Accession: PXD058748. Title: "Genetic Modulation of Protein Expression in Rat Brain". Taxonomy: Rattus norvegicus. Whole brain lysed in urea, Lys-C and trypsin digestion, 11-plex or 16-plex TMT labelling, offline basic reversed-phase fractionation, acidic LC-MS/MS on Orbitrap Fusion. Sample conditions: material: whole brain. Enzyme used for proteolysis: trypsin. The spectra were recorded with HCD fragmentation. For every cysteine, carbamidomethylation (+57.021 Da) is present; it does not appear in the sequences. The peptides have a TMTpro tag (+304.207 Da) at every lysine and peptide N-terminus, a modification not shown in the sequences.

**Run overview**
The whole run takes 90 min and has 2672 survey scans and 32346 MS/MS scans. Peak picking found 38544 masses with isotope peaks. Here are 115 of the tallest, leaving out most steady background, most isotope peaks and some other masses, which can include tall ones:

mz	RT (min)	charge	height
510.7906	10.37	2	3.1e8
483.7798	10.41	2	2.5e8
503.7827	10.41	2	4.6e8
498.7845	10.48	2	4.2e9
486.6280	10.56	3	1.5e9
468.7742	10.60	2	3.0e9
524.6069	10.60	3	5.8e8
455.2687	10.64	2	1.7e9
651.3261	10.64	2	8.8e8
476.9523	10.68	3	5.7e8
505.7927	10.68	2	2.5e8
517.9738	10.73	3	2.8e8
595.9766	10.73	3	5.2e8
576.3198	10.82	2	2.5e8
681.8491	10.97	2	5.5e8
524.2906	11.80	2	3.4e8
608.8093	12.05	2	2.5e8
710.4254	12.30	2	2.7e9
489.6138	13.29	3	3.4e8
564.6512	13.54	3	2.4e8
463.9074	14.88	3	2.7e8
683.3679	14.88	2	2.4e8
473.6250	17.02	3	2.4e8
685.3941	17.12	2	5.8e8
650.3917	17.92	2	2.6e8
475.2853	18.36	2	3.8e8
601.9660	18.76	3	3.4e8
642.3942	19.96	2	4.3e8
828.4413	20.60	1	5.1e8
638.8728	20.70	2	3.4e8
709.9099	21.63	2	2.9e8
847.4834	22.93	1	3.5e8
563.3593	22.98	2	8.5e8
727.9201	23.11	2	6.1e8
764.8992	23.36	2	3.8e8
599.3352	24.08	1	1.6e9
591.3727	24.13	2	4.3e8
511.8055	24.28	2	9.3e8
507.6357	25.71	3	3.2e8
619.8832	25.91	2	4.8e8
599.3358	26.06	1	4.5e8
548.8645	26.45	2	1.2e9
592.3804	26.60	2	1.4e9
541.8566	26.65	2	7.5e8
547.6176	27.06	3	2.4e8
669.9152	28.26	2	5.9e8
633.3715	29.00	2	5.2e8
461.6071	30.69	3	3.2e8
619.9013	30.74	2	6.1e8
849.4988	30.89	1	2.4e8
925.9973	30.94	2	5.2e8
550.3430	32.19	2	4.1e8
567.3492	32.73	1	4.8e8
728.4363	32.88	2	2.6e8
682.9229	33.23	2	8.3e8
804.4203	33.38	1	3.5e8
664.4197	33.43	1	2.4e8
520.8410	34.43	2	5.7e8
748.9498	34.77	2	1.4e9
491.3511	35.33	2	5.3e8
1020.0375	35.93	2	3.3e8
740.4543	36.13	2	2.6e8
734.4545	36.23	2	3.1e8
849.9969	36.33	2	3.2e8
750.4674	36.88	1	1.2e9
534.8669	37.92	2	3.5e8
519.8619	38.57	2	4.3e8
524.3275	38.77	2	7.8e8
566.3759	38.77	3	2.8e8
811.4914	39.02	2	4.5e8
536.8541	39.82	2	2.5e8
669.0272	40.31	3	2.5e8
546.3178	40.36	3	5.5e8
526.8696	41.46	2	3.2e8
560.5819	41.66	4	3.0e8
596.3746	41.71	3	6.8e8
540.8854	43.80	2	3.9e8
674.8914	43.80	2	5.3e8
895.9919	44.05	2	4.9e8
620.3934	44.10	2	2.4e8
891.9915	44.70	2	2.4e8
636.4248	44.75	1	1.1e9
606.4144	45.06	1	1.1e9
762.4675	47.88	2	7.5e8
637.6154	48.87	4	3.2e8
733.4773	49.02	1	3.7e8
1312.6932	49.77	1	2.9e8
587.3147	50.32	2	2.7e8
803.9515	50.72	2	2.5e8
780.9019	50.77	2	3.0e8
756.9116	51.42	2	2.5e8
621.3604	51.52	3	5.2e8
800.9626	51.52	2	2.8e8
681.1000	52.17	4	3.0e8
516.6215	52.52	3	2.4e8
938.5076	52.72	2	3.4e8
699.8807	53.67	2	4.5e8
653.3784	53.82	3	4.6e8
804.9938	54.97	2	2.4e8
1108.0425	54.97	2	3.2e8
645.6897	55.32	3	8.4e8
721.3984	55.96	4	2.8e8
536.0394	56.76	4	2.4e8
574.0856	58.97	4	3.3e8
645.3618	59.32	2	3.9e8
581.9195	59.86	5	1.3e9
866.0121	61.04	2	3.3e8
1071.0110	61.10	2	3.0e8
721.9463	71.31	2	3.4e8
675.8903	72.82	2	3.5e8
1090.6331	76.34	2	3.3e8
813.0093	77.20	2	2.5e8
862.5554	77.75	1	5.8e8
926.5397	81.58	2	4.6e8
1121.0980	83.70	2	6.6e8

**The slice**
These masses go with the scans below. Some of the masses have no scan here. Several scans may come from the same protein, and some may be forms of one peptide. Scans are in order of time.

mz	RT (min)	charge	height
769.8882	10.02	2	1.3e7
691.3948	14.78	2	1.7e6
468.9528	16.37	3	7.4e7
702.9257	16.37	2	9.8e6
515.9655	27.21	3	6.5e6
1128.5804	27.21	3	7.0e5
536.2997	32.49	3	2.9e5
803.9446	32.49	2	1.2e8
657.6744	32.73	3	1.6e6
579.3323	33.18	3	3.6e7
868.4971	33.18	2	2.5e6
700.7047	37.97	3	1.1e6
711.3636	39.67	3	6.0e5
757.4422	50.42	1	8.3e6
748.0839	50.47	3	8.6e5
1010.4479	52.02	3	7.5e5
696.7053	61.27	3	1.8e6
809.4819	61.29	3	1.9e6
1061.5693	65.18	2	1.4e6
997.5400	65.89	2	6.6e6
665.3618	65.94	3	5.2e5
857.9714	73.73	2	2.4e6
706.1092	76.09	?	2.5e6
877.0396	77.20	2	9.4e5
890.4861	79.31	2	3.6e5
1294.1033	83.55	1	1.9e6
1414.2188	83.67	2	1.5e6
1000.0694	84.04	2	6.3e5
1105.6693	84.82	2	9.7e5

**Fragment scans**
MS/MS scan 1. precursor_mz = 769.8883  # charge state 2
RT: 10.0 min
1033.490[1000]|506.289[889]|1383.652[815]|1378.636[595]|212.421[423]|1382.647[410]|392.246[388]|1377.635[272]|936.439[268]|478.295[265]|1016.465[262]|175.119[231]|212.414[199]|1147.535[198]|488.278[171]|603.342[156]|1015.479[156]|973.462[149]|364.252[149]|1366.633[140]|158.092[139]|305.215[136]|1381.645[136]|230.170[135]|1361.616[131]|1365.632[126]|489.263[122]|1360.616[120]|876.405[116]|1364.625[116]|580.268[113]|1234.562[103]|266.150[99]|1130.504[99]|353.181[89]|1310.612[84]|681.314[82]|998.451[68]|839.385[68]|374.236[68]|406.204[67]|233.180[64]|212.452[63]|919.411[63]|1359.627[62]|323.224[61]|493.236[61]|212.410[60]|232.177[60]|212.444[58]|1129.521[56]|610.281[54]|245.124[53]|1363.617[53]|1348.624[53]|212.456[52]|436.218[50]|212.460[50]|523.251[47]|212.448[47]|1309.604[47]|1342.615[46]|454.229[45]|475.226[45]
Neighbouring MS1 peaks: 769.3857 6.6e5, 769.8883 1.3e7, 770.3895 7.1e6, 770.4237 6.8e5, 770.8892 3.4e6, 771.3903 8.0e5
Ion assignments:
- y1, 175.119
- y4, 406.204
- y5, 493.236
- y6, 580.268
- y7, 681.314
- y9, 839.385
- y10, 936.439
- y11, 1033.490
- y12, 1147.535
- b1, 392.246
- b2, 506.289
- b3, 603.342
- y1-17, 158.092
- y2-17, 245.124
- y5-18, 475.226
- y10-17, 919.411
- y11-18, 1015.479
- y11-17, 1016.465
- y12-18, 1129.521
- y12-17, 1130.504
- b2-18, 488.278
- b2-17, 489.263
- a1, 364.252
- a2, 478.295
- PPA internal, 266.150
- PPAS internal, 353.181
- PPAST internal, 454.229
- cleaved tag, 305.215
First choice: SNPPASTSSGSSR (prob. 0.99)
Protein: Zinc finger C2HC domain-containing protein 1A (Zc2hc1a, A0A8I6AU51)

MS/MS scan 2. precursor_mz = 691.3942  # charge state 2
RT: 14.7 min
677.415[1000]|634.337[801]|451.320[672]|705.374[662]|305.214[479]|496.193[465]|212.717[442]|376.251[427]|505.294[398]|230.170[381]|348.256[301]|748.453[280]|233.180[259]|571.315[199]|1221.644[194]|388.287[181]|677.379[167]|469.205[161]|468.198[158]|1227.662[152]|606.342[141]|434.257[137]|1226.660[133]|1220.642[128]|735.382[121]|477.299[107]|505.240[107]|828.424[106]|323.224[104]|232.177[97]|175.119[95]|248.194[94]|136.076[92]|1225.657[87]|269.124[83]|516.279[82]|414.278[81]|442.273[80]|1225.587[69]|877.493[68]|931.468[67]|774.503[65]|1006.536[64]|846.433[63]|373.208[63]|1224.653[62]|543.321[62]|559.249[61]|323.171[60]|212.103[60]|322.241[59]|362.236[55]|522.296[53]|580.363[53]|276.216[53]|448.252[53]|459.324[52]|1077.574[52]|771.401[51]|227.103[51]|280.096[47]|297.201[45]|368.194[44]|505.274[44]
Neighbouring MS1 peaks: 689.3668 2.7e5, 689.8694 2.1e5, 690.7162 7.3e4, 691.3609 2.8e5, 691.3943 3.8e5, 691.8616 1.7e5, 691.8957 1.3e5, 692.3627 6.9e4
Ion assignments:
- y1, 451.320
- y2, 580.363
- y3, 677.415
- y4, 748.453
- y5, 877.493
- y6, 1006.536
- b1, 376.251
- b2, 505.294
- b3, 634.337
- b4, 705.374
- b6, 931.468
- a1, 348.256
- a2, 477.299
- a3, 606.342
- a4, 677.379
- PE internal, 227.103
- cleaved tag, 305.214
First choice: AEEAPEK (prob. 0.99)
Protein: Serine/threonine-protein phosphatase 1 regulatory subunit 10 (Ppp1r10, O55000)

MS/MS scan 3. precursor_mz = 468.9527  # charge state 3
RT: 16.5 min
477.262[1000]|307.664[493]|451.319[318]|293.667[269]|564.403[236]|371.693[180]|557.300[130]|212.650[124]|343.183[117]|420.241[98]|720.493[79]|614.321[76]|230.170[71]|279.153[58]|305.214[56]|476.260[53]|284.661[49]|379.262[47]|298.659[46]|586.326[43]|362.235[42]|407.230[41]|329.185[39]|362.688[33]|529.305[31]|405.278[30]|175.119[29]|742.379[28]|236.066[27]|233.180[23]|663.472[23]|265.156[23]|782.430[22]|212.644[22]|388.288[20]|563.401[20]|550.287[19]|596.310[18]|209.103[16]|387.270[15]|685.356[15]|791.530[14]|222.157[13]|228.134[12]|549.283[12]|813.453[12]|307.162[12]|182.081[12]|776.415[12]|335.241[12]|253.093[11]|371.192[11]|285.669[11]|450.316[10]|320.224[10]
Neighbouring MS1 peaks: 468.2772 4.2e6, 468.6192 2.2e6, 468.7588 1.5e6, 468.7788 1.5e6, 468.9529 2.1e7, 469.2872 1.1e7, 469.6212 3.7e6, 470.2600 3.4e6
Ion assignments:
- y1, 451.319
- y2, 564.403
- y3, 663.472
- y4, 720.493
- y5, 791.530
- b1, 362.235
- b2, 477.262
- b3, 614.321
- b3^2, 307.664
- b4, 685.356
- b4^2, 343.183
- b5, 742.379
- b5^2, 371.693
- b3-18, 596.310
- b3-18^2, 298.659
- b5-18^2, 362.688
- a3, 586.326
- HA internal, 209.103
- AGV internal, 228.134
- DH internal, 253.093
- cleaved tag, 305.214
First choice: GDHAGVLK (prob. 0.99)
Protein: Fascin (Fscn1, P85845)

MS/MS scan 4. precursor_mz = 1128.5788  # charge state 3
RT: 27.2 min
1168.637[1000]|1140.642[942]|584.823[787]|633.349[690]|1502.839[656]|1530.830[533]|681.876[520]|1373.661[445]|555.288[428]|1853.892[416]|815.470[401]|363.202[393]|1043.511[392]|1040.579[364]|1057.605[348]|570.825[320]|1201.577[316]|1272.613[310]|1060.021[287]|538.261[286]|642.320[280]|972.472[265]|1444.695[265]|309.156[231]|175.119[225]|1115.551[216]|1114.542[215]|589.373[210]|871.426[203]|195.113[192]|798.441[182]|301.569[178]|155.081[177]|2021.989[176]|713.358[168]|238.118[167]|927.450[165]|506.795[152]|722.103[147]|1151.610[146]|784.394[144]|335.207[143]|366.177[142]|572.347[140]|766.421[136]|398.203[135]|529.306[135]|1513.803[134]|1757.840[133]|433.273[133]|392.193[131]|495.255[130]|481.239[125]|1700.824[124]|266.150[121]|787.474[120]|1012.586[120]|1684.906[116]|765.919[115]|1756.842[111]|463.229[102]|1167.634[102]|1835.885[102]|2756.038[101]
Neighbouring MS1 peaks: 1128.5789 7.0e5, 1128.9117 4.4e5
Ion assignments:
- y1, 175.119
- y6^2, 584.823
- y7^2, 633.349
- y14, 2021.989
- y15^2, 1060.021
- b7, 1040.579
- b8, 1168.637
- b8-17, 1151.610
- a8, 1140.642
First choice: MLVSAAYQPPPPCDSLSPERM[+15.9949]EKR (prob. 0.85); or something else (prob. 0.15)
Protein: PHD-type domain-containing protein (LOC120093163, A0A8I6A0Q2)

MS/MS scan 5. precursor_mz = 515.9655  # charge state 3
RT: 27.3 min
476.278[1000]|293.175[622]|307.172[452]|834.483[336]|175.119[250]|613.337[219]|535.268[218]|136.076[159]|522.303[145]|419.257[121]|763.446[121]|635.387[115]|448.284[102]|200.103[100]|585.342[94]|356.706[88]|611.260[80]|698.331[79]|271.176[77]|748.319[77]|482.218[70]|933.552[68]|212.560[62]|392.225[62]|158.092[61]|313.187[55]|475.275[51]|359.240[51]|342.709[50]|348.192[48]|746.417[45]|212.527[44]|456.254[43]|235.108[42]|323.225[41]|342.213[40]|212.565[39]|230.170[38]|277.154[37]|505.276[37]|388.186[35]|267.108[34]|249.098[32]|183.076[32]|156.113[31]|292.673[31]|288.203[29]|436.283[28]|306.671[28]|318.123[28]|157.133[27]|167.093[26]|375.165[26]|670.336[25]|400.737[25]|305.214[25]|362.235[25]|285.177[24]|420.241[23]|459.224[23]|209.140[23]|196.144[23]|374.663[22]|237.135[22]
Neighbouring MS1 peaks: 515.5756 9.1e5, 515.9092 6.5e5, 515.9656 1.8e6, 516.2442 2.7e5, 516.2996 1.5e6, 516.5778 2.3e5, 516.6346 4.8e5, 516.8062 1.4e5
Ion assignments:
- y1, 175.119
- y2, 288.203
- y3, 359.240
- y4, 522.303
- y5, 635.387
- y6, 763.446
- y7, 834.483
- y8, 933.552
- b1, 362.235
- b2, 419.257
- b3, 476.278
- b4, 613.337
- b4^2, 307.172
- b5^2, 356.706
- b6^2, 392.225
- b7^2, 456.254
- y1-17, 158.092
- y2-17, 271.176
- y3-17, 342.213
- y4-17, 505.276
- y6-17, 746.417
- a3, 448.284
- a4, 585.342
- AQ internal, 200.103
- HV-28 internal, 209.140
- YA internal, 235.108
- HV internal, 237.135
- IY internal, 277.154
- AQI internal, 313.187
- IYA internal, 348.192
- immonium Y, 136.076
- cleaved tag, 305.214
First choice: GGGHVAQIYAIR (prob. 0.99)
Protein: Small ribosomal subunit protein uS9 (Rps16, P62250)
Probable co-eluting peptide: DDYVHEFCR (3+), giving y3 482.218, b2 535.268, y4 611.260, b3 698.331, y5 748.319

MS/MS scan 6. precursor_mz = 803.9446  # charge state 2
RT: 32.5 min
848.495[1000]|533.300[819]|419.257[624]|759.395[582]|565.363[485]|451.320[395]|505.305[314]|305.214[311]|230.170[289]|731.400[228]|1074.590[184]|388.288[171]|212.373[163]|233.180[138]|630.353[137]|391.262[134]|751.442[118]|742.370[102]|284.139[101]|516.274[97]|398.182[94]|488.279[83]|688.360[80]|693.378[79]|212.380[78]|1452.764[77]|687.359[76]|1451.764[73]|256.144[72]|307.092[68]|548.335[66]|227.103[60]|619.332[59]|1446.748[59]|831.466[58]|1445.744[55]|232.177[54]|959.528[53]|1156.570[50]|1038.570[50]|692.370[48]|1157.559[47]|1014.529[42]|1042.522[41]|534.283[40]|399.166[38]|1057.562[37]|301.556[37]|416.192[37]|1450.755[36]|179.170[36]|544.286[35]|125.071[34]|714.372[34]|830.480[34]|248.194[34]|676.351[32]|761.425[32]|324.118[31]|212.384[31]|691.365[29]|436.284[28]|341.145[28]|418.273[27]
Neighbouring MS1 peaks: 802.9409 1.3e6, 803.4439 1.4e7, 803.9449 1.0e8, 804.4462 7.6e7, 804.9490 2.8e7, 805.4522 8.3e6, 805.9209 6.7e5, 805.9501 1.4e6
Ion assignments:
- y1, 451.320
- y2, 565.363
- y3, 751.442
- y4, 848.495
- y6, 1074.590
- b1, 419.257
- b2, 533.300
- b3, 630.353
- b4, 759.395
- b6, 1042.522
- b7, 1156.570
- y2-17, 548.335
- y4-18, 830.480
- y4-17, 831.466
- y5-18, 959.528
- y6-17, 1057.562
- b2-17, 516.274
- b4-17, 742.370
- a1, 391.262
- a2, 505.305
- a4, 731.400
- a6, 1014.529
- PE internal, 227.103
- PW-28 internal, 256.144
- PW internal, 284.139
- NPE internal, 341.145
- PWN internal, 398.182
- cleaved tag, 305.214
First choice: NNPEPWNK (prob. 0.99)
Protein: Cytochrome c oxidase subunit NDUFA4 (Ndufa4, A6IDY9)

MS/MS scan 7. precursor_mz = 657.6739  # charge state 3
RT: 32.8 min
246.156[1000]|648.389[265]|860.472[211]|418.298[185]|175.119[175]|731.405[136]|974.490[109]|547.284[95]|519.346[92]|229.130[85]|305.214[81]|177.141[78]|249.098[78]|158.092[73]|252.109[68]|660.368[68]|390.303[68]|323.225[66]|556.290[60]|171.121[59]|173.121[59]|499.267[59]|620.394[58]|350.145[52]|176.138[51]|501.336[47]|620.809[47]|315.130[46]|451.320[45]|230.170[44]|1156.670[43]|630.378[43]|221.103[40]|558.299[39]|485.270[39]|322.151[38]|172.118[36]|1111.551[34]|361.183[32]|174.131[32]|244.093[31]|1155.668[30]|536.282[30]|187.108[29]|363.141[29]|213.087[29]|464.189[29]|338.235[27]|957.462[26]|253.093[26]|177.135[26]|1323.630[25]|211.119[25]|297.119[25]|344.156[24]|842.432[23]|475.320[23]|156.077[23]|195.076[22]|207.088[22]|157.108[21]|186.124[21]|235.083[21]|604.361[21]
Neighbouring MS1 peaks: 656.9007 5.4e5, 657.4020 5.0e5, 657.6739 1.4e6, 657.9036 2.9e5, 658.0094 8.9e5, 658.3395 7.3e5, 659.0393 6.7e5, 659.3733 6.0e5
Ion assignments:
- y1, 175.119
- y2, 246.156
- y3, 361.183
- y5, 547.284
- y6, 660.368
- y7, 731.405
- y9, 974.490
- y12, 1323.630
- b1, 418.298
- b2, 519.346
- b3, 648.389
- b5, 860.472
- b6^2, 499.267
- b7^2, 556.290
- b8^2, 620.809
- y1-18, 157.108
- y1-17, 158.092
- y2-17, 229.130
- y3-17, 344.156
- y8-18, 842.432
- y9-17, 957.462
- b2-18, 501.336
- b3-18, 630.378
- a1, 390.303
- a3, 620.394
- SV internal, 187.108
- PD internal, 213.087
- NE internal, 244.093
- HN internal, 252.109
- DH internal, 253.093
- NEA-18 internal, 297.119
- NEA internal, 315.130
- PDH internal, 350.145
- PDHN internal, 464.189
- cleaved tag, 305.214
First choice: LTEPDHNEALSVDAR (prob. 0.99)
Protein: DNA topoisomerase (Top3b, D4A9Z2)

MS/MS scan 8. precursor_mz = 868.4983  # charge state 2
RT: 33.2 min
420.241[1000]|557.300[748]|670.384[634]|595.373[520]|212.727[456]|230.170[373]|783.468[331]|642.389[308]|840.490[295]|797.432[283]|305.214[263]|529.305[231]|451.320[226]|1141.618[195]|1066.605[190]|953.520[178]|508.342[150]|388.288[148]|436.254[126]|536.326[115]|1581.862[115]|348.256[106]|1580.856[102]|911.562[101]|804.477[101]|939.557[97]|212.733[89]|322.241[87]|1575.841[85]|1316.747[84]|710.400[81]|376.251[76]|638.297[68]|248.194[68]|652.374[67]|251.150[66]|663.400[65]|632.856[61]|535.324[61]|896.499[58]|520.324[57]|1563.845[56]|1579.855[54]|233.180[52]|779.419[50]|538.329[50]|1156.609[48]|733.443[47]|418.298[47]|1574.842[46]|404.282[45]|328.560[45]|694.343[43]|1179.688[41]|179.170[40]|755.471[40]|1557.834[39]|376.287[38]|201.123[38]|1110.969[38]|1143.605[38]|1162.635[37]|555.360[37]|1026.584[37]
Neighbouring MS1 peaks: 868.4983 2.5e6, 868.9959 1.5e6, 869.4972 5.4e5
Ion assignments:
- y1, 451.320
- y2, 508.342
- y3, 595.373
- y4, 710.400
- y5, 797.432
- y6, 896.499
- y7, 953.520
- y8, 1066.605
- y9, 1179.688
- y10, 1316.747
- b1, 420.241
- b2, 557.300
- b3, 670.384
- b4, 783.468
- b5, 840.490
- b6, 939.557
- b7, 1026.584
- b8, 1141.618
- y5-18, 779.419
- b3-18, 652.374
- a2, 529.305
- a3, 642.389
- a4, 755.471
- a6, 911.562
- HL internal, 251.150
- cleaved tag, 305.214
First choice: DHLLGVSDSGK (prob. 0.99)
Protein: Guanine deaminase (Gda, Q9WTT6)

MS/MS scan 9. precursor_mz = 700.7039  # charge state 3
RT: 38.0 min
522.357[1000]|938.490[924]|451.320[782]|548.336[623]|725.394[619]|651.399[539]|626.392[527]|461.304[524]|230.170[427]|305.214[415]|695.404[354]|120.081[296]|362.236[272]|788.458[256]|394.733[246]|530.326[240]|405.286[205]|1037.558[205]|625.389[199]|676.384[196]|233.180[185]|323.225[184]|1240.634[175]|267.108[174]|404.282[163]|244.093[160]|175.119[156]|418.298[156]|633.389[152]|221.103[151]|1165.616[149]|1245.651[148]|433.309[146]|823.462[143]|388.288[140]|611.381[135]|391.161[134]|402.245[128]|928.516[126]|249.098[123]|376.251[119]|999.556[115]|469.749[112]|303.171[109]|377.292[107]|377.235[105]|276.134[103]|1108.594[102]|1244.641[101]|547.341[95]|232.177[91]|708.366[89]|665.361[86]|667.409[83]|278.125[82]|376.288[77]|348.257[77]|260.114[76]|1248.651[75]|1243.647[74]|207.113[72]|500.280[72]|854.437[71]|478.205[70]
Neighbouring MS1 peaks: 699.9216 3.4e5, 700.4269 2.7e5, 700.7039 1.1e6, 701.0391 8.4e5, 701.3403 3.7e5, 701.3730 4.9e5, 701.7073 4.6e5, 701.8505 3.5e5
Ion assignments:
- y1, 451.320
- y2, 522.357
- y3, 651.399
- y4, 788.458
- y4^2, 394.733
- b1, 362.236
- b2, 461.304
- b3, 548.336
- b4, 695.404
- b5, 823.462
- b6, 938.490
- b7, 1037.558
- b8, 1108.594
- b9, 1165.616
- y3-18, 633.389
- y6-64, 928.516
- y7-64, 999.556
- b3-18, 530.326
- b10-64, 1248.651
- a2, 433.309
- a4, 667.409
- QD internal, 244.093
- HE-18 internal, 249.098
- HE internal, 267.108
- FQ internal, 276.134
- FQD internal, 391.161
- immonium F, 120.081
- cleaved tag, 305.214
First choice: GVSFQDVAGM[+15.9949]HEAK (prob. 0.99)
Protein: Mitochondrial inner membrane m-AAA protease component paraplegin (Spg7, Q7TT47)

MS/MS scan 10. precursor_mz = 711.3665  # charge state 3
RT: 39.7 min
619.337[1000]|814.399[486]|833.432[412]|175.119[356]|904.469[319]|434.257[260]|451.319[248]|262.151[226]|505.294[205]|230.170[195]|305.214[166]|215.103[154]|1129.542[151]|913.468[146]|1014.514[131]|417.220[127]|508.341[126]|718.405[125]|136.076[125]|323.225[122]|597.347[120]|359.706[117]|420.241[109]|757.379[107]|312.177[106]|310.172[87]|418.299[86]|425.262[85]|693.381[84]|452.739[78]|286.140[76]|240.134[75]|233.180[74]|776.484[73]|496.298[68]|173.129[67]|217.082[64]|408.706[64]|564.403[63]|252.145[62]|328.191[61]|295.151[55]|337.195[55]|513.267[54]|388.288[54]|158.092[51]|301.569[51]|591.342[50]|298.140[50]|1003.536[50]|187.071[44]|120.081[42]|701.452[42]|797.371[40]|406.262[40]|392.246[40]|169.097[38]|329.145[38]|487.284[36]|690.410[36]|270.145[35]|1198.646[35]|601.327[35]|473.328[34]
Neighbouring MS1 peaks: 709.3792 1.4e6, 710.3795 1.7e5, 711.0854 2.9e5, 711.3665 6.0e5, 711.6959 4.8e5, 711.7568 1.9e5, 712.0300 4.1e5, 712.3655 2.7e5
Ion assignments:
- y1, 175.119
- y2, 312.177
- y3, 425.262
- y4, 496.298
- y5, 597.347
- y6, 757.379
- y7, 814.399
- y8, 913.468
- y9, 1014.514
- y10, 1129.542
- b1, 434.257
- b2, 505.294
- b3, 619.337
- b4, 718.405
- b5, 833.432
- b6, 904.469
- b7, 1003.536
- y1-17, 158.092
- y2-17, 295.151
- y7-17, 797.371
- b2-18, 487.284
- b3-18, 601.327
- a1, 406.262
- a3, 591.342
- a4, 690.410
- DA internal, 187.071
- VD internal, 215.103
- DT internal, 217.082
- VDA internal, 286.140
- NVD internal, 329.145
- cleaved tag, 305.214
First choice: EANVDAVDTVGCTALHR (prob. 0.90)
Protein: Uncharacterized protein RGD1561893_predicted (RGD1561893_predicted, A6IP01)

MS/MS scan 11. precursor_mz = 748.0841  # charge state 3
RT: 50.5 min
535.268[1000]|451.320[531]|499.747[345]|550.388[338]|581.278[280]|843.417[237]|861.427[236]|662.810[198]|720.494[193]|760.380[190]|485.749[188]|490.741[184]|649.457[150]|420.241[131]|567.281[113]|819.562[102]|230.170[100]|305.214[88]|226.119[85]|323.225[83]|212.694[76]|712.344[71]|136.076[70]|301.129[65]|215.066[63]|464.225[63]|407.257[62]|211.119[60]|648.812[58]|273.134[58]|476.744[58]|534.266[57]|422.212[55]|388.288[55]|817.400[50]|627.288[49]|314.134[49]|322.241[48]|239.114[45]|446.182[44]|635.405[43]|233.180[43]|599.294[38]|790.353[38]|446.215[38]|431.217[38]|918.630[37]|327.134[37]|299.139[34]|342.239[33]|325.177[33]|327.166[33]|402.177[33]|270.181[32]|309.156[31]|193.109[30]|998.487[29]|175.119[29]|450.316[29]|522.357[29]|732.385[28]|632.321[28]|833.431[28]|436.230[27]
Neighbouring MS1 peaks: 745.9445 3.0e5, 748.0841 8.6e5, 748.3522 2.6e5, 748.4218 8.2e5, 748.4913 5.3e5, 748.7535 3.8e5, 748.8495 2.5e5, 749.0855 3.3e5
Ion assignments:
- y1, 451.320
- y2, 550.388
- y3, 649.457
- y4, 720.494
- y5, 819.562
- y6, 918.630
- b1, 420.241
- b2, 535.268
- b3, 632.321
- b4, 760.380
- b5, 861.427
- b6, 998.487
- b6^2, 499.747
- b7^2, 581.278
- b8^2, 662.810
- b9^2, 712.344
- b5-18, 843.417
- b6-18^2, 490.741
- a4, 732.385
- a5, 833.431
- TH-28 internal, 211.119
- PQ internal, 226.119
- TH internal, 239.114
- VVA internal, 270.181
- HY-28 internal, 273.134
- YY-28 internal, 299.139
- HY internal, 301.129
- PQT-18 internal, 309.156
- YY internal, 327.134
- PQT internal, 327.166
- THY internal, 402.177
- PQTH internal, 464.225
- PQTHY internal, 627.288
- PQTHYY internal, 790.353
- immonium Y, 136.076
- cleaved tag, 305.214
First choice: DDPQTHYYVVAVVK (prob. 0.99)
Protein: a variant or close relative of Serotransferrin (Tf, P12346)

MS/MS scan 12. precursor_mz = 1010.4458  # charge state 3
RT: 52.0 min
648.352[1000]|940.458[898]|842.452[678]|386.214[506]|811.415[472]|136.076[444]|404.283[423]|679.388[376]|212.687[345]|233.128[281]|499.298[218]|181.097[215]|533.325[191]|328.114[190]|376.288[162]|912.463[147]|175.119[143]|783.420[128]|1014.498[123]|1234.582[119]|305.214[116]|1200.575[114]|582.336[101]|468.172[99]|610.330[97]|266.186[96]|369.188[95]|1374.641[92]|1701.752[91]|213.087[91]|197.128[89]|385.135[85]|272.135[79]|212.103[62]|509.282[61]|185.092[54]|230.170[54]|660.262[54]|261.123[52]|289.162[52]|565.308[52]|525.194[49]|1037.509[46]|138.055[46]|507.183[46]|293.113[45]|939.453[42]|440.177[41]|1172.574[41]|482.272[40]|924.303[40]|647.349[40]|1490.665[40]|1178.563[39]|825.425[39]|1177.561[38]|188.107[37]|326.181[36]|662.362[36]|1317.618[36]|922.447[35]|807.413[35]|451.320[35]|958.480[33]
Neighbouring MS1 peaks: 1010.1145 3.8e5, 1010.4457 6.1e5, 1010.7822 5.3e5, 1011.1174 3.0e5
Ion assignments:
- y1, 175.119
- y2, 289.162
- y3, 386.214
- y4, 499.298
- b1, 404.283
- b2, 533.325
- b3, 648.352
- b4, 811.415
- b5, 940.458
- b6, 1037.509
- b7, 1200.575
- y2-17, 272.135
- y3-17, 369.188
- y4-17, 482.272
- y5-64, 582.336
- y6-64, 679.388
- y7-64, 842.452
- y9-64, 1014.498
- y10-64, 1177.561
- y11-64, 1234.582
- b5-18, 922.447
- a1, 376.288
- a4, 783.420
- a5, 912.463
- a7, 1172.574
- PD-28 internal, 185.092
- PN internal, 212.103
- PD internal, 213.087
- PY-28 internal, 233.128
- PY internal, 261.123
- YE internal, 293.113
- PDD internal, 328.114
- PDDG internal, 385.135
- immonium Y, 136.076
- cleaved tag, 305.214
- y10-64 13C, 1178.563
First choice: VEDYEPYPDDGM[+15.9949]GYGDYPM[+15.9949]LPNR (prob. 0.99)
Protein: NADH dehydrogenase [ubiquinone] 1 beta subcomplex subunit 8, mitochondrial (Ndufb8, B2RYS8)

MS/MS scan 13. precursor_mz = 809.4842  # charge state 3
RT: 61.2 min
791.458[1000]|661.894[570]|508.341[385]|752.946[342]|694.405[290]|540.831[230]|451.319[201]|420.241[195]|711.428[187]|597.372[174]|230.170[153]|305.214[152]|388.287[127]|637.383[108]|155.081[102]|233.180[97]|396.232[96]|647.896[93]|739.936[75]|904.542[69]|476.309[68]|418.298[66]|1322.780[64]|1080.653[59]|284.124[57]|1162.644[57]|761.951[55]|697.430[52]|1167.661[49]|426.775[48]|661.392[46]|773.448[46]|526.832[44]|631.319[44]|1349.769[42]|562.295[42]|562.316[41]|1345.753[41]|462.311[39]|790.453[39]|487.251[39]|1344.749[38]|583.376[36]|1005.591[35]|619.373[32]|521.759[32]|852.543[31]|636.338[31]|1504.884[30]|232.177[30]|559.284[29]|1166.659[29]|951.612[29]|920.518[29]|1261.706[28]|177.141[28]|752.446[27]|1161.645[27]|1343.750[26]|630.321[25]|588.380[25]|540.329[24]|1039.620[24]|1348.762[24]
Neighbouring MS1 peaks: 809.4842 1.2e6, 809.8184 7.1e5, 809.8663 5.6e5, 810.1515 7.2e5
Ion assignments:
- y1, 451.319
- y2, 508.341
- y3, 637.383
- y4, 694.405
- y5, 791.458
- y5^2, 396.232
- y6, 904.542
- y7, 1005.591
- b1, 420.241
- b2, 852.543
- b2^2, 426.775
- b3, 951.612
- b3^2, 476.309
- b4, 1080.653
- b4^2, 540.831
- b5^2, 597.372
- b6, 1322.780
- b6^2, 661.894
- b7^2, 711.428
- b8^2, 761.951
- y3-18, 619.373
- y5-18, 773.448
- b8-18, 1504.884
- b8-18^2, 752.946
- PG internal, 155.081
- PGE internal, 284.124
- cleaved tag, 305.214
First choice: DKVELEVTLPGEGK (prob. 0.99)
Protein: Protein argonaute-2 (Ago2, Q9QZ81)

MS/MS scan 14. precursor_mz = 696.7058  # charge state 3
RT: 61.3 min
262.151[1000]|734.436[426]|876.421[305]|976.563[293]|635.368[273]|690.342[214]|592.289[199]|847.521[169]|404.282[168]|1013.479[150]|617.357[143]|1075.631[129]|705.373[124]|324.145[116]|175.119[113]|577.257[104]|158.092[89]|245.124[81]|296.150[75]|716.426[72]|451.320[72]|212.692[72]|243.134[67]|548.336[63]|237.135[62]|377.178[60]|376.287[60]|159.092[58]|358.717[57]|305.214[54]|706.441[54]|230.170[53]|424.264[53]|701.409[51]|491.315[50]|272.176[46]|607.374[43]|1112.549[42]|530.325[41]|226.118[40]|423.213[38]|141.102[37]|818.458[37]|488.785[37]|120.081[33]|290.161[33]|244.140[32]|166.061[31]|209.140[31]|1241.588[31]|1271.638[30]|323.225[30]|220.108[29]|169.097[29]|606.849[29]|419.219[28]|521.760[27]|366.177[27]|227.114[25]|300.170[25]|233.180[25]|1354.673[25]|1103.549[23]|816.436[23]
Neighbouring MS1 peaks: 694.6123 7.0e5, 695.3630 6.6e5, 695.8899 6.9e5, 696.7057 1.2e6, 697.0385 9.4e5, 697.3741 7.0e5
Ion assignments:
- y1, 175.119
- y2, 262.151
- y3, 377.178
- y5, 577.257
- y6, 690.342
- y7, 876.421
- y8, 1013.479
- y9, 1112.549
- y10, 1241.588
- y11, 1354.673
- b1, 404.282
- b2, 491.315
- b3, 548.336
- b4, 635.368
- b5, 734.436
- b6, 847.521
- b7, 976.563
- b8, 1075.631
- b9^2, 606.849
- y1-17, 158.092
- y2-18, 244.140
- y2-17, 245.124
- b3-18, 530.325
- b4-18, 617.357
- b5-18, 716.426
- a1, 376.287
- a4, 607.374
- a5, 706.441
- VH-28 internal, 209.140
- VH internal, 237.135
- LE internal, 243.134
- WI-28 internal, 272.176
- HW-28 internal, 296.150
- WI internal, 300.170
- HW internal, 324.145
- EVH internal, 366.177
- VHW internal, 423.213
- immonium W, 159.092
- cleaved tag, 305.214
First choice: VSGSVLEVHWIAEDSR (prob. 0.99)
Protein: L antigen family member 3 (Lage3, A6KRQ5)

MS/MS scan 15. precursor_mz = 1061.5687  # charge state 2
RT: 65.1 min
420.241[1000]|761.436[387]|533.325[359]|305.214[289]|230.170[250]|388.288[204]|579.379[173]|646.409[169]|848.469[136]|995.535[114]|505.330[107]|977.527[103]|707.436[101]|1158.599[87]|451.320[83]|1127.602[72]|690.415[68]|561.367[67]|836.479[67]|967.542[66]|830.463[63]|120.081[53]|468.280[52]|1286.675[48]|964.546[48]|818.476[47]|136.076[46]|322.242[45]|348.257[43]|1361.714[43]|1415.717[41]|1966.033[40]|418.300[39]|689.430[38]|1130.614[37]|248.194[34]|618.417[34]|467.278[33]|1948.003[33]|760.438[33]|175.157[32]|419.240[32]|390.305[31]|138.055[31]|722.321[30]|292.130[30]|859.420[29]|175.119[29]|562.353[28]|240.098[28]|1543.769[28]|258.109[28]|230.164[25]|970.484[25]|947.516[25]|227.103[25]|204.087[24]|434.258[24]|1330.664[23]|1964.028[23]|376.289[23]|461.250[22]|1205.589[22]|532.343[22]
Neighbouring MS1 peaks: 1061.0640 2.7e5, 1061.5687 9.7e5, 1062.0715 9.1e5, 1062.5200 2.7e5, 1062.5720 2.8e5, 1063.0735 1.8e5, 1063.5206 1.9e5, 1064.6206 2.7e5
Ion assignments:
- y2, 579.379
- y3, 707.436
- y4, 836.479
- y5, 964.546
- y6, 1127.602
- y8, 1361.714
- b1, 420.241
- b2, 533.325
- b3, 646.409
- b4, 761.436
- b5, 848.469
- b6, 995.535
- b7, 1158.599
- b10, 1543.769
- y2-18, 561.367
- y2-17, 562.353
- y3-18, 689.430
- y3-17, 690.415
- y4-18, 818.476
- y5-17, 947.516
- b5-18, 830.463
- b6-18, 977.527
- a2, 505.330
- a3, 618.417
- a6, 967.542
- QE-18 internal, 240.098
- QE internal, 258.109
- YQ internal, 292.130
- immonium F, 120.081
- immonium Y, 136.076
- cleaved tag, 305.214
First choice: DIIDSFYQEQKQ (prob. 0.99)
Protein: Long-chain-fatty-acid--CoA ligase ACSBG1 (Acsbg1, Q924N5)

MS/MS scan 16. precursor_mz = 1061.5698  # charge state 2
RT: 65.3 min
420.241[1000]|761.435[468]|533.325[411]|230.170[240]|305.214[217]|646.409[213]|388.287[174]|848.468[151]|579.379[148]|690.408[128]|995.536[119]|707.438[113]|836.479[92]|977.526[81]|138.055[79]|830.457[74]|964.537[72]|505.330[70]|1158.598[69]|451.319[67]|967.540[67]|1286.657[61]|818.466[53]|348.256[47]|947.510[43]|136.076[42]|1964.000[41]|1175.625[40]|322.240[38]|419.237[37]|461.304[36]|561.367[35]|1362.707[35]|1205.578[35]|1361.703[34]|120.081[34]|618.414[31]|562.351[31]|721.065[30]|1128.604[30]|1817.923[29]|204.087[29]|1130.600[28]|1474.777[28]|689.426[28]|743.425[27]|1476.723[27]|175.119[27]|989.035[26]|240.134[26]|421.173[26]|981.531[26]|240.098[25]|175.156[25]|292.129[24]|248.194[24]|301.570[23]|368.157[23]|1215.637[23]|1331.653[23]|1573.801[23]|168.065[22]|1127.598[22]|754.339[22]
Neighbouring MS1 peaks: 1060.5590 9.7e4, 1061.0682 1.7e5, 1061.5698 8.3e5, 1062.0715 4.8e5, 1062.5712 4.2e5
Same precursor as scan 15 and at about the same time. Recurring here: scan 15's b6, b7, y2, y3, y4, y5, y6 and y8.
Ion assignments:
- y2, 579.379
- y3, 707.438
- y4, 836.479
- y5, 964.537
- y6, 1127.598
- y8, 1361.703
- y9, 1476.723
- b1, 420.241
- b2, 533.325
- b3, 646.409
- b4, 761.435
- b5, 848.468
- b6, 995.536
- b7, 1158.598
- b8, 1286.657
- y2-18, 561.367
- y2-17, 562.351
- y3-18, 689.426
- y3-17, 690.408
- y4-18, 818.466
- y5-17, 947.510
- b4-18, 743.425
- b5-18, 830.457
- b6-18, 977.526
- a2, 505.330
- a3, 618.414
- a6, 967.540
- a7, 1130.600
- YQ internal, 292.129
- YQE internal, 421.173
- immonium F, 120.081
- immonium Y, 136.076
- cleaved tag, 305.214
- y6 13C, 1128.604
- y8 13C, 1362.707
First choice: DIIDSFYQEQKQ (prob. 0.99)
Protein: Long-chain-fatty-acid--CoA ligase ACSBG1 (Acsbg1, Q924N5)

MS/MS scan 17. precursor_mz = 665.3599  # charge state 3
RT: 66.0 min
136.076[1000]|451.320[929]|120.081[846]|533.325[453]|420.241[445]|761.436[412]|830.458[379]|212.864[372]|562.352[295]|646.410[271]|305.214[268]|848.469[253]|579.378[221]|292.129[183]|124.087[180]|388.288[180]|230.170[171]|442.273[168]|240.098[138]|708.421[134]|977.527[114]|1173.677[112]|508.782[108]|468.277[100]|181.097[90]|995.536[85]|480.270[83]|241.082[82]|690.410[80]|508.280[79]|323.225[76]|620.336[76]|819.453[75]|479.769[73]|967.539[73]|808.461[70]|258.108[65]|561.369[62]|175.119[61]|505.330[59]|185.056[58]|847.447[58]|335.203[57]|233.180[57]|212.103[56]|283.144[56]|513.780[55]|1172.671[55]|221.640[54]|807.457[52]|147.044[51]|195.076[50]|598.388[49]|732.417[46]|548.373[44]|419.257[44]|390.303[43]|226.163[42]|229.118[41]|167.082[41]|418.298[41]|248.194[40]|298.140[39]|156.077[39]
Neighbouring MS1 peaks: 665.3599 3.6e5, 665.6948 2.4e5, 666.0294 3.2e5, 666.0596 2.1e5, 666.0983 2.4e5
Compared with scan 15, the neutral mass is about 128.06 Da lighter. Recurring here: that scan's b1, b2, b3, b4, b5 and b6. Moved by the same mass: scan 15's y2 to 451.320 (y1 here), y3 to 579.378 (y2 here), y4 to 708.421 (y3 here).
Ion assignments:
- y1, 451.320
- y1^2, 226.163
- y2, 579.378
- y3, 708.421
- b1, 420.241
- b2, 533.325
- b3, 646.410
- b4, 761.436
- b5, 848.469
- b6, 995.536
- y2-18, 561.369
- y2-17, 562.352
- y3-18, 690.410
- y4-17, 819.453
- b5-18, 830.458
- b6-18, 977.527
- a2, 505.330
- a6, 967.539
- ID internal, 229.118
- QE-18 internal, 240.098
- QE internal, 258.108
- YQ internal, 292.129
- immonium F, 120.081
- immonium Y, 136.076
- cleaved tag, 305.214
First choice: DIIDSFYQEQK (prob. 0.99)
Protein: Long-chain-fatty-acid--CoA ligase ACSBG1 (Acsbg1, Q924N5)

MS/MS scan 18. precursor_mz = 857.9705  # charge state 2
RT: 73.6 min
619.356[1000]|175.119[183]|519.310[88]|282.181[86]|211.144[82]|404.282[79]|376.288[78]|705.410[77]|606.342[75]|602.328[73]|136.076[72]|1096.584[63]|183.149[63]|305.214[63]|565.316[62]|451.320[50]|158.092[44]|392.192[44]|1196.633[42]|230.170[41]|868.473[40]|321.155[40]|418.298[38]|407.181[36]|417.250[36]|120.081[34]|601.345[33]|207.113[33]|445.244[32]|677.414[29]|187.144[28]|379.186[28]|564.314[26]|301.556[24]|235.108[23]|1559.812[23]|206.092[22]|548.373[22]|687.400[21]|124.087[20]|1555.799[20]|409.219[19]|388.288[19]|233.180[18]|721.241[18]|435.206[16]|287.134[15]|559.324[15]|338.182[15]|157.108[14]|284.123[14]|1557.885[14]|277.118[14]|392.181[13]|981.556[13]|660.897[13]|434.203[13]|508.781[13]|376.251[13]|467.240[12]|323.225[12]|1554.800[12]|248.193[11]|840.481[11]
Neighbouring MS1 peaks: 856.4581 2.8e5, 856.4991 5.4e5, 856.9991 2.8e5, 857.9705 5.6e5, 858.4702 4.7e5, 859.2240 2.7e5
Ion assignments:
- y1, 175.119
- y2, 338.182
- y3, 409.219
- y5, 619.356
- y10, 1196.633
- b1, 404.282
- b2, 519.310
- b3, 606.342
- b4, 705.410
- b5, 868.473
- b6, 981.556
- b7, 1096.584
- y1-18, 157.108
- y1-17, 158.092
- y2-17, 321.155
- y3-17, 392.192
- y5-17, 602.328
- b4-18, 687.400
- a1, 376.288
- a4, 677.414
- a5, 840.481
- PL-28 internal, 183.149
- AY-28 internal, 207.113
- PL internal, 211.144
- AY internal, 235.108
- PLA internal, 282.181
- YLD internal, 392.181
- PLAY internal, 445.244
- immonium Y, 136.076
- cleaved tag, 305.214
First choice: VDSVYLDPLAYR (prob. 0.99)
Protein: Gasdermin E (Gsdme, F1MAG0)

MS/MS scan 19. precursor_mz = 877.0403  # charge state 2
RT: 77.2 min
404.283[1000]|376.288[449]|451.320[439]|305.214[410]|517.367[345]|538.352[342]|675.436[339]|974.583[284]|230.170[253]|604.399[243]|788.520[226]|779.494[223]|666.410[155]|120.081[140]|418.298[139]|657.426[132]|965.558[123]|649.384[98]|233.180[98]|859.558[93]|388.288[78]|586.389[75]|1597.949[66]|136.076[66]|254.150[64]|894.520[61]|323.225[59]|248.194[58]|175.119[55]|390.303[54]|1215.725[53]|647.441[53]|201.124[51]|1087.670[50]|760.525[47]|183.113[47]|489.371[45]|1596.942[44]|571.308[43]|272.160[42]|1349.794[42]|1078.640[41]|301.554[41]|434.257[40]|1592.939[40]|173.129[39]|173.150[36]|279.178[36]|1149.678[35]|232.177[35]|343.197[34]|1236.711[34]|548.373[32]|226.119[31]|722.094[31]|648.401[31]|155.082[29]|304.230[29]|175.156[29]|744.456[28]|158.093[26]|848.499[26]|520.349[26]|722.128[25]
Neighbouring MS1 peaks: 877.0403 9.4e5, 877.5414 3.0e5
Ion assignments:
- y1, 451.320
- y2, 538.352
- y3, 666.410
- y4, 779.494
- y5, 894.520
- y6, 965.558
- y7, 1078.640
- y8, 1149.678
- y9, 1236.711
- y10, 1349.794
- b1, 404.283
- b2, 517.367
- b3, 604.399
- b4, 675.436
- b5, 788.520
- b6, 859.558
- b7, 974.583
- b8, 1087.670
- b9, 1215.725
- y3-18, 648.401
- y3-17, 649.384
- b3-18, 586.389
- b4-18, 657.426
- a1, 376.288
- a2, 489.371
- a4, 647.441
- a5, 760.525
- IS-28 internal, 173.129
- IS-18 internal, 183.113
- IS internal, 201.124
- ISA-18 internal, 254.150
- ISA internal, 272.160
- SALA internal, 343.197
- cleaved tag, 305.214
First choice: VISALADLQSK (prob. 0.99)
Protein: Kinesin-like protein KIF1C (Kif1c, O35787)

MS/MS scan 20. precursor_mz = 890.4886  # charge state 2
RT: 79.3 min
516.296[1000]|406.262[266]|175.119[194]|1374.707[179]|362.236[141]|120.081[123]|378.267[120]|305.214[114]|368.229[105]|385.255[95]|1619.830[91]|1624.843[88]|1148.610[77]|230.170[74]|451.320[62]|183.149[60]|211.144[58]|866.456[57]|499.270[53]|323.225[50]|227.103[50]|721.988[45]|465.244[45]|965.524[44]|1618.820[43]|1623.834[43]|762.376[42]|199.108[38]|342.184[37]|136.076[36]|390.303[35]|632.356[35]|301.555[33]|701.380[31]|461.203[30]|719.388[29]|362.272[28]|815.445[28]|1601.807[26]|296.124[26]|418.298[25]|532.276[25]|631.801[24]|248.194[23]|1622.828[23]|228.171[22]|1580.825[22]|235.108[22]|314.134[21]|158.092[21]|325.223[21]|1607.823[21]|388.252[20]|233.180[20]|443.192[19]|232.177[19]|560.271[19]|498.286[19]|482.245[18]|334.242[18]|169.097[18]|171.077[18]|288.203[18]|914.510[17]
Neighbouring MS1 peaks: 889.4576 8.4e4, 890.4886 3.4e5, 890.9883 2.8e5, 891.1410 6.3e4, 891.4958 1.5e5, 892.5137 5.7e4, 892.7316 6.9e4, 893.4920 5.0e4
Ion assignments:
- y1, 175.119
- y2, 288.203
- y3, 385.255
- y4, 516.296
- y7, 815.445
- y8, 914.510
- y10, 1148.610
- y12, 1374.707
- b1, 406.262
- b3, 632.356
- b4, 719.388
- b5, 866.456
- b6, 965.524
- y1-17, 158.092
- y3-17, 368.229
- y4-18, 498.286
- y4-17, 499.270
- b4-18, 701.380
- a1, 378.267
- PI-28 internal, 183.149
- PE-28 internal, 199.108
- PI internal, 211.144
- PE internal, 227.103
- SF internal, 235.108
- PES-18 internal, 296.124
- PES internal, 314.134
- MPI internal, 342.184
- PESF internal, 461.203
- PESFV internal, 560.271
- immonium F, 120.081
- cleaved tag, 305.214
First choice: TPESFVLADMPIR (prob. 0.99)
Protein: Tyrosine-protein phosphatase non-receptor type 12 (Ptpn12, A6K5C4)

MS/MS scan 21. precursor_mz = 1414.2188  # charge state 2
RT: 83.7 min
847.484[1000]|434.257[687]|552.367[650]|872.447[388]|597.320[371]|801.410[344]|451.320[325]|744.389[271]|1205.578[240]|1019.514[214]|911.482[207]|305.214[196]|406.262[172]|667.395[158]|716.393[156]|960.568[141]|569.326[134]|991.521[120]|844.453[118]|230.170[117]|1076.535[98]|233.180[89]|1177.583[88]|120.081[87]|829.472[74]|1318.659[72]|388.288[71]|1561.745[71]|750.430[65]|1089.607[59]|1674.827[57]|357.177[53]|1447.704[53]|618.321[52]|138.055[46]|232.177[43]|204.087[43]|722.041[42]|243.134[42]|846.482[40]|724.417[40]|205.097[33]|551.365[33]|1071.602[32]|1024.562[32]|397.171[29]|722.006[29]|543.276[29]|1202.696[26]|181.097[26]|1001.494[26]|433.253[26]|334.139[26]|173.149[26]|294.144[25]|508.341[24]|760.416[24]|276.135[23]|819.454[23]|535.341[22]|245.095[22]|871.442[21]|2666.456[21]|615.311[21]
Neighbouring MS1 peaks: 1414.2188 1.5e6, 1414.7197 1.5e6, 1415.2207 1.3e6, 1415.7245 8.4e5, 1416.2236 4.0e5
Ion assignments:
- y1, 451.320
- y2, 552.367
- y3, 667.395
- y5, 911.482
- y6, 1024.562
- b1, 434.257
- b2, 597.320
- b3, 744.389
- b4, 801.410
- b5, 872.447
- b6, 1019.514
- b7, 1076.535
- b8, 1205.578
- b9, 1318.659
- b10, 1447.704
- b11, 1561.745
- b12, 1674.827
- y2-17, 535.341
- y4-64, 750.430
- y5-64, 847.484
- y6-64, 960.568
- y7-64, 1089.607
- y8-64, 1202.696
- a1, 406.262
- a2, 569.326
- a3, 716.393
- a5, 844.453
- a6, 991.521
- a8, 1177.583
- FG internal, 205.097
- EI internal, 243.134
- PM[+15.9949] internal, 245.095
- FGA internal, 276.135
- FGE internal, 334.139
- IEN internal, 357.177
- immonium F, 120.081
- cleaved tag, 305.214
First choice: EYFGAFGEIENIELPM[+15.9949]DTK (prob. 0.99)
Protein: Heterogeneous nuclear ribonucleoprotein D-like (Hnrnpdl, Q3SWU3)

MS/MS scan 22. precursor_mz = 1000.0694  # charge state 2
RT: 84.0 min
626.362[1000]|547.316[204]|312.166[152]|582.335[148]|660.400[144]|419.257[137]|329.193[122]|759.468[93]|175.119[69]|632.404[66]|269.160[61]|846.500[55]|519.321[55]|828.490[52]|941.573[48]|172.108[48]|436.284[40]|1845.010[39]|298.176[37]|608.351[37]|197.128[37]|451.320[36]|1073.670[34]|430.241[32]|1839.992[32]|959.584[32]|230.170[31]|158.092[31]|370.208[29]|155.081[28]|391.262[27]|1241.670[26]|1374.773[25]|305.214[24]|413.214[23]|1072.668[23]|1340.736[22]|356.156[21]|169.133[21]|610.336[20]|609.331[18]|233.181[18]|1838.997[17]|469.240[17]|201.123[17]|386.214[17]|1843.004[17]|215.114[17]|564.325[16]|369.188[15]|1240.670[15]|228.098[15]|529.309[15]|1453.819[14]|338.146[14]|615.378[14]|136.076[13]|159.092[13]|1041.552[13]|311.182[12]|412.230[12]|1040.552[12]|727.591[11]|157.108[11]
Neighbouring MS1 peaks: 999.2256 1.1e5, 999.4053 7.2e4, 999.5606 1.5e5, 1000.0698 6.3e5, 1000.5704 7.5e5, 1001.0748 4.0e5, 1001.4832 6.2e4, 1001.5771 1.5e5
Ion assignments:
- y1, 175.119
- y3, 329.193
- y4, 430.241
- y5, 529.309
- y6, 626.362
- y9, 1040.552
- y11, 1240.670
- b1, 419.257
- b2, 547.316
- b3, 660.400
- b4, 759.468
- b5, 846.500
- b6, 959.584
- b7, 1072.668
- y1-18, 157.108
- y1-17, 158.092
- y2-17, 215.114
- y3-18, 311.182
- y3-17, 312.166
- y4-18, 412.230
- y4-17, 413.214
- y6-18, 608.351
- y6-17, 609.331
- b5-18, 828.490
- b6-18, 941.573
- a1, 391.262
- a2, 519.321
- a3, 632.404
- PG internal, 155.081
- PV-28 internal, 169.133
- PV internal, 197.128
- SL internal, 201.123
- PVT internal, 298.176
- immonium W, 159.092
- cleaved tag, 305.214
- y9 13C, 1041.552
First choice: NQIVSLLWDPVTPGR (prob. 0.99)
Protein: Elongator complex protein 1 (Elp1, Q8VHU4)

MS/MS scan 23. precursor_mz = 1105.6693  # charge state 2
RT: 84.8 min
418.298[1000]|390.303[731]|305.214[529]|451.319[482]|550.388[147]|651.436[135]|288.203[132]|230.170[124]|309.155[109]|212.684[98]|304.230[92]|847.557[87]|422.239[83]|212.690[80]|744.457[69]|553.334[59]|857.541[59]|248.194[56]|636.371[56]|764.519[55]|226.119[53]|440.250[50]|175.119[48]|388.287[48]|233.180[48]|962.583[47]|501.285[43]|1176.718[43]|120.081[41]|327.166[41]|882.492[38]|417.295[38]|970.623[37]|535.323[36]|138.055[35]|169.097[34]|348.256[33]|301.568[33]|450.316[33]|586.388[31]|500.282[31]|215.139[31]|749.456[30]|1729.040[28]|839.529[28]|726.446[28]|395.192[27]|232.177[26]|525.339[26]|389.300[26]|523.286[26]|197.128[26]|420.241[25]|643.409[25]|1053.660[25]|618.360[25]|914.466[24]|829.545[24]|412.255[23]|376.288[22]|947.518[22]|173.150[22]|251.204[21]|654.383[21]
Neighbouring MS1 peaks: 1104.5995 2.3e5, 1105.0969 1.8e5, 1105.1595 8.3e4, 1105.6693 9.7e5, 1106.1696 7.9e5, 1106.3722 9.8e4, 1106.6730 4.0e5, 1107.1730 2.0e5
Ion assignments:
- y1, 451.319
- y2, 550.388
- y3, 651.436
- y4, 764.519
- b1, 418.298
- b3, 586.388
- b4, 643.409
- b5, 744.457
- b6, 857.541
- b7, 970.623
- y5-64, 847.557
- y6-64, 962.583
- y8-64, 1176.718
- y14-64, 1729.040
- b5-18, 726.446
- b6-18, 839.529
- b8-18, 1053.660
- a1, 390.303
- a6, 829.545
- PA internal, 169.097
- TI-18 internal, 197.128
- TI internal, 215.139
- PAG internal, 226.119
- PAGT internal, 327.166
- PAGTI internal, 440.250
- PAGTIL internal, 553.334
- cleaved tag, 305.214
First choice: IPAGTILTLDM[+15.9949]LTVK (prob. 0.99)
Protein: N-acetylneuraminate-9-phosphate synthase (Nans, A0A8I6GKW3)

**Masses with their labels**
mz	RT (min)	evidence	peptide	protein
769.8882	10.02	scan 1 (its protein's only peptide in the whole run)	SNPPASTSSGSSR	Zc2hc1a (rests on one peptide)
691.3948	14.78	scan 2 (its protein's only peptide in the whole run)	AEEAPEK	Ppp1r10 (rests on one peptide)
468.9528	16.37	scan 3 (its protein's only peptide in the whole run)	GDHAGVLK	Fscn1 (rests on one peptide)
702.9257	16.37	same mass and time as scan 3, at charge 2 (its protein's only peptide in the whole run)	GDHAGVLK	Fscn1 (rests on one peptide)
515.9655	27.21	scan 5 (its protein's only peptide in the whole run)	GGGHVAQIYAIR	Rps16 (rests on one peptide)
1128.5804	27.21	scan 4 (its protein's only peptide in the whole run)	MLVSAAYQPPPPCDSLSPERM[+15.9949]EKR	PHD-type domain-containing protein (A0A8I6A0Q2) (rests on one peptide)
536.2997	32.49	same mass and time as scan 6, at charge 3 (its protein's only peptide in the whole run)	NNPEPWNK	Ndufa4 (rests on one peptide)
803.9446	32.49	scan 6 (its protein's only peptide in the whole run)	NNPEPWNK	Ndufa4 (rests on one peptide)
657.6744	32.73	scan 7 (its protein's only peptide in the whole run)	LTEPDHNEALSVDAR	Top3b (rests on one peptide)
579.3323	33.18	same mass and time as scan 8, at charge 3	DHLLGVSDSGK	Gda
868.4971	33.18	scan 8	DHLLGVSDSGK	Gda
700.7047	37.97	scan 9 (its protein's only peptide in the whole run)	GVSFQDVAGM[+15.9949]HEAK	Spg7 (rests on one peptide)
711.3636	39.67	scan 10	EANVDAVDTVGCTALHR	Uncharacterized protein RGD1561893_predicted (A6IP01)
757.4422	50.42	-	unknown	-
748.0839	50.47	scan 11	DDPQTHYYVVAVVK	a variant or close relative of Tf
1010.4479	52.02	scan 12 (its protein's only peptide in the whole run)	VEDYEPYPDDGM[+15.9949]GYGDYPM[+15.9949]LPNR	Ndufb8 (rests on one peptide)
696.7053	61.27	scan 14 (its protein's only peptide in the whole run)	VSGSVLEVHWIAEDSR	Lage3 (rests on one peptide)
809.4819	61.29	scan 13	DKVELEVTLPGEGK	Ago2
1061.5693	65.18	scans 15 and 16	DIIDSFYQEQKQ	Acsbg1
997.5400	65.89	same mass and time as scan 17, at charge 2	DIIDSFYQEQK	Acsbg1
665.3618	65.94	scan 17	DIIDSFYQEQK	Acsbg1
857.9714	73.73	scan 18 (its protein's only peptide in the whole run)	VDSVYLDPLAYR	Gsdme (rests on one peptide)
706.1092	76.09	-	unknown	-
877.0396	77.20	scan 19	VISALADLQSK	Kif1c
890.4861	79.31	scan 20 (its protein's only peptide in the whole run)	TPESFVLADMPIR	Ptpn12 (rests on one peptide)
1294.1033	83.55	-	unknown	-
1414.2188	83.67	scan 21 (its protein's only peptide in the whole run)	EYFGAFGEIENIELPM[+15.9949]DTK	Hnrnpdl (rests on one peptide)
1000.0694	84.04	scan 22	NQIVSLLWDPVTPGR	Elp1
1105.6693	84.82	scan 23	IPAGTILTLDM[+15.9949]LTVK	Nans

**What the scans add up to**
- Scans 15, 16 and 17: 2 peptides of Long-chain-fatty-acid--CoA ligase ACSBG1 (Acsbg1, Q924N5). These scans cover residues 710-721 of its 721 residues.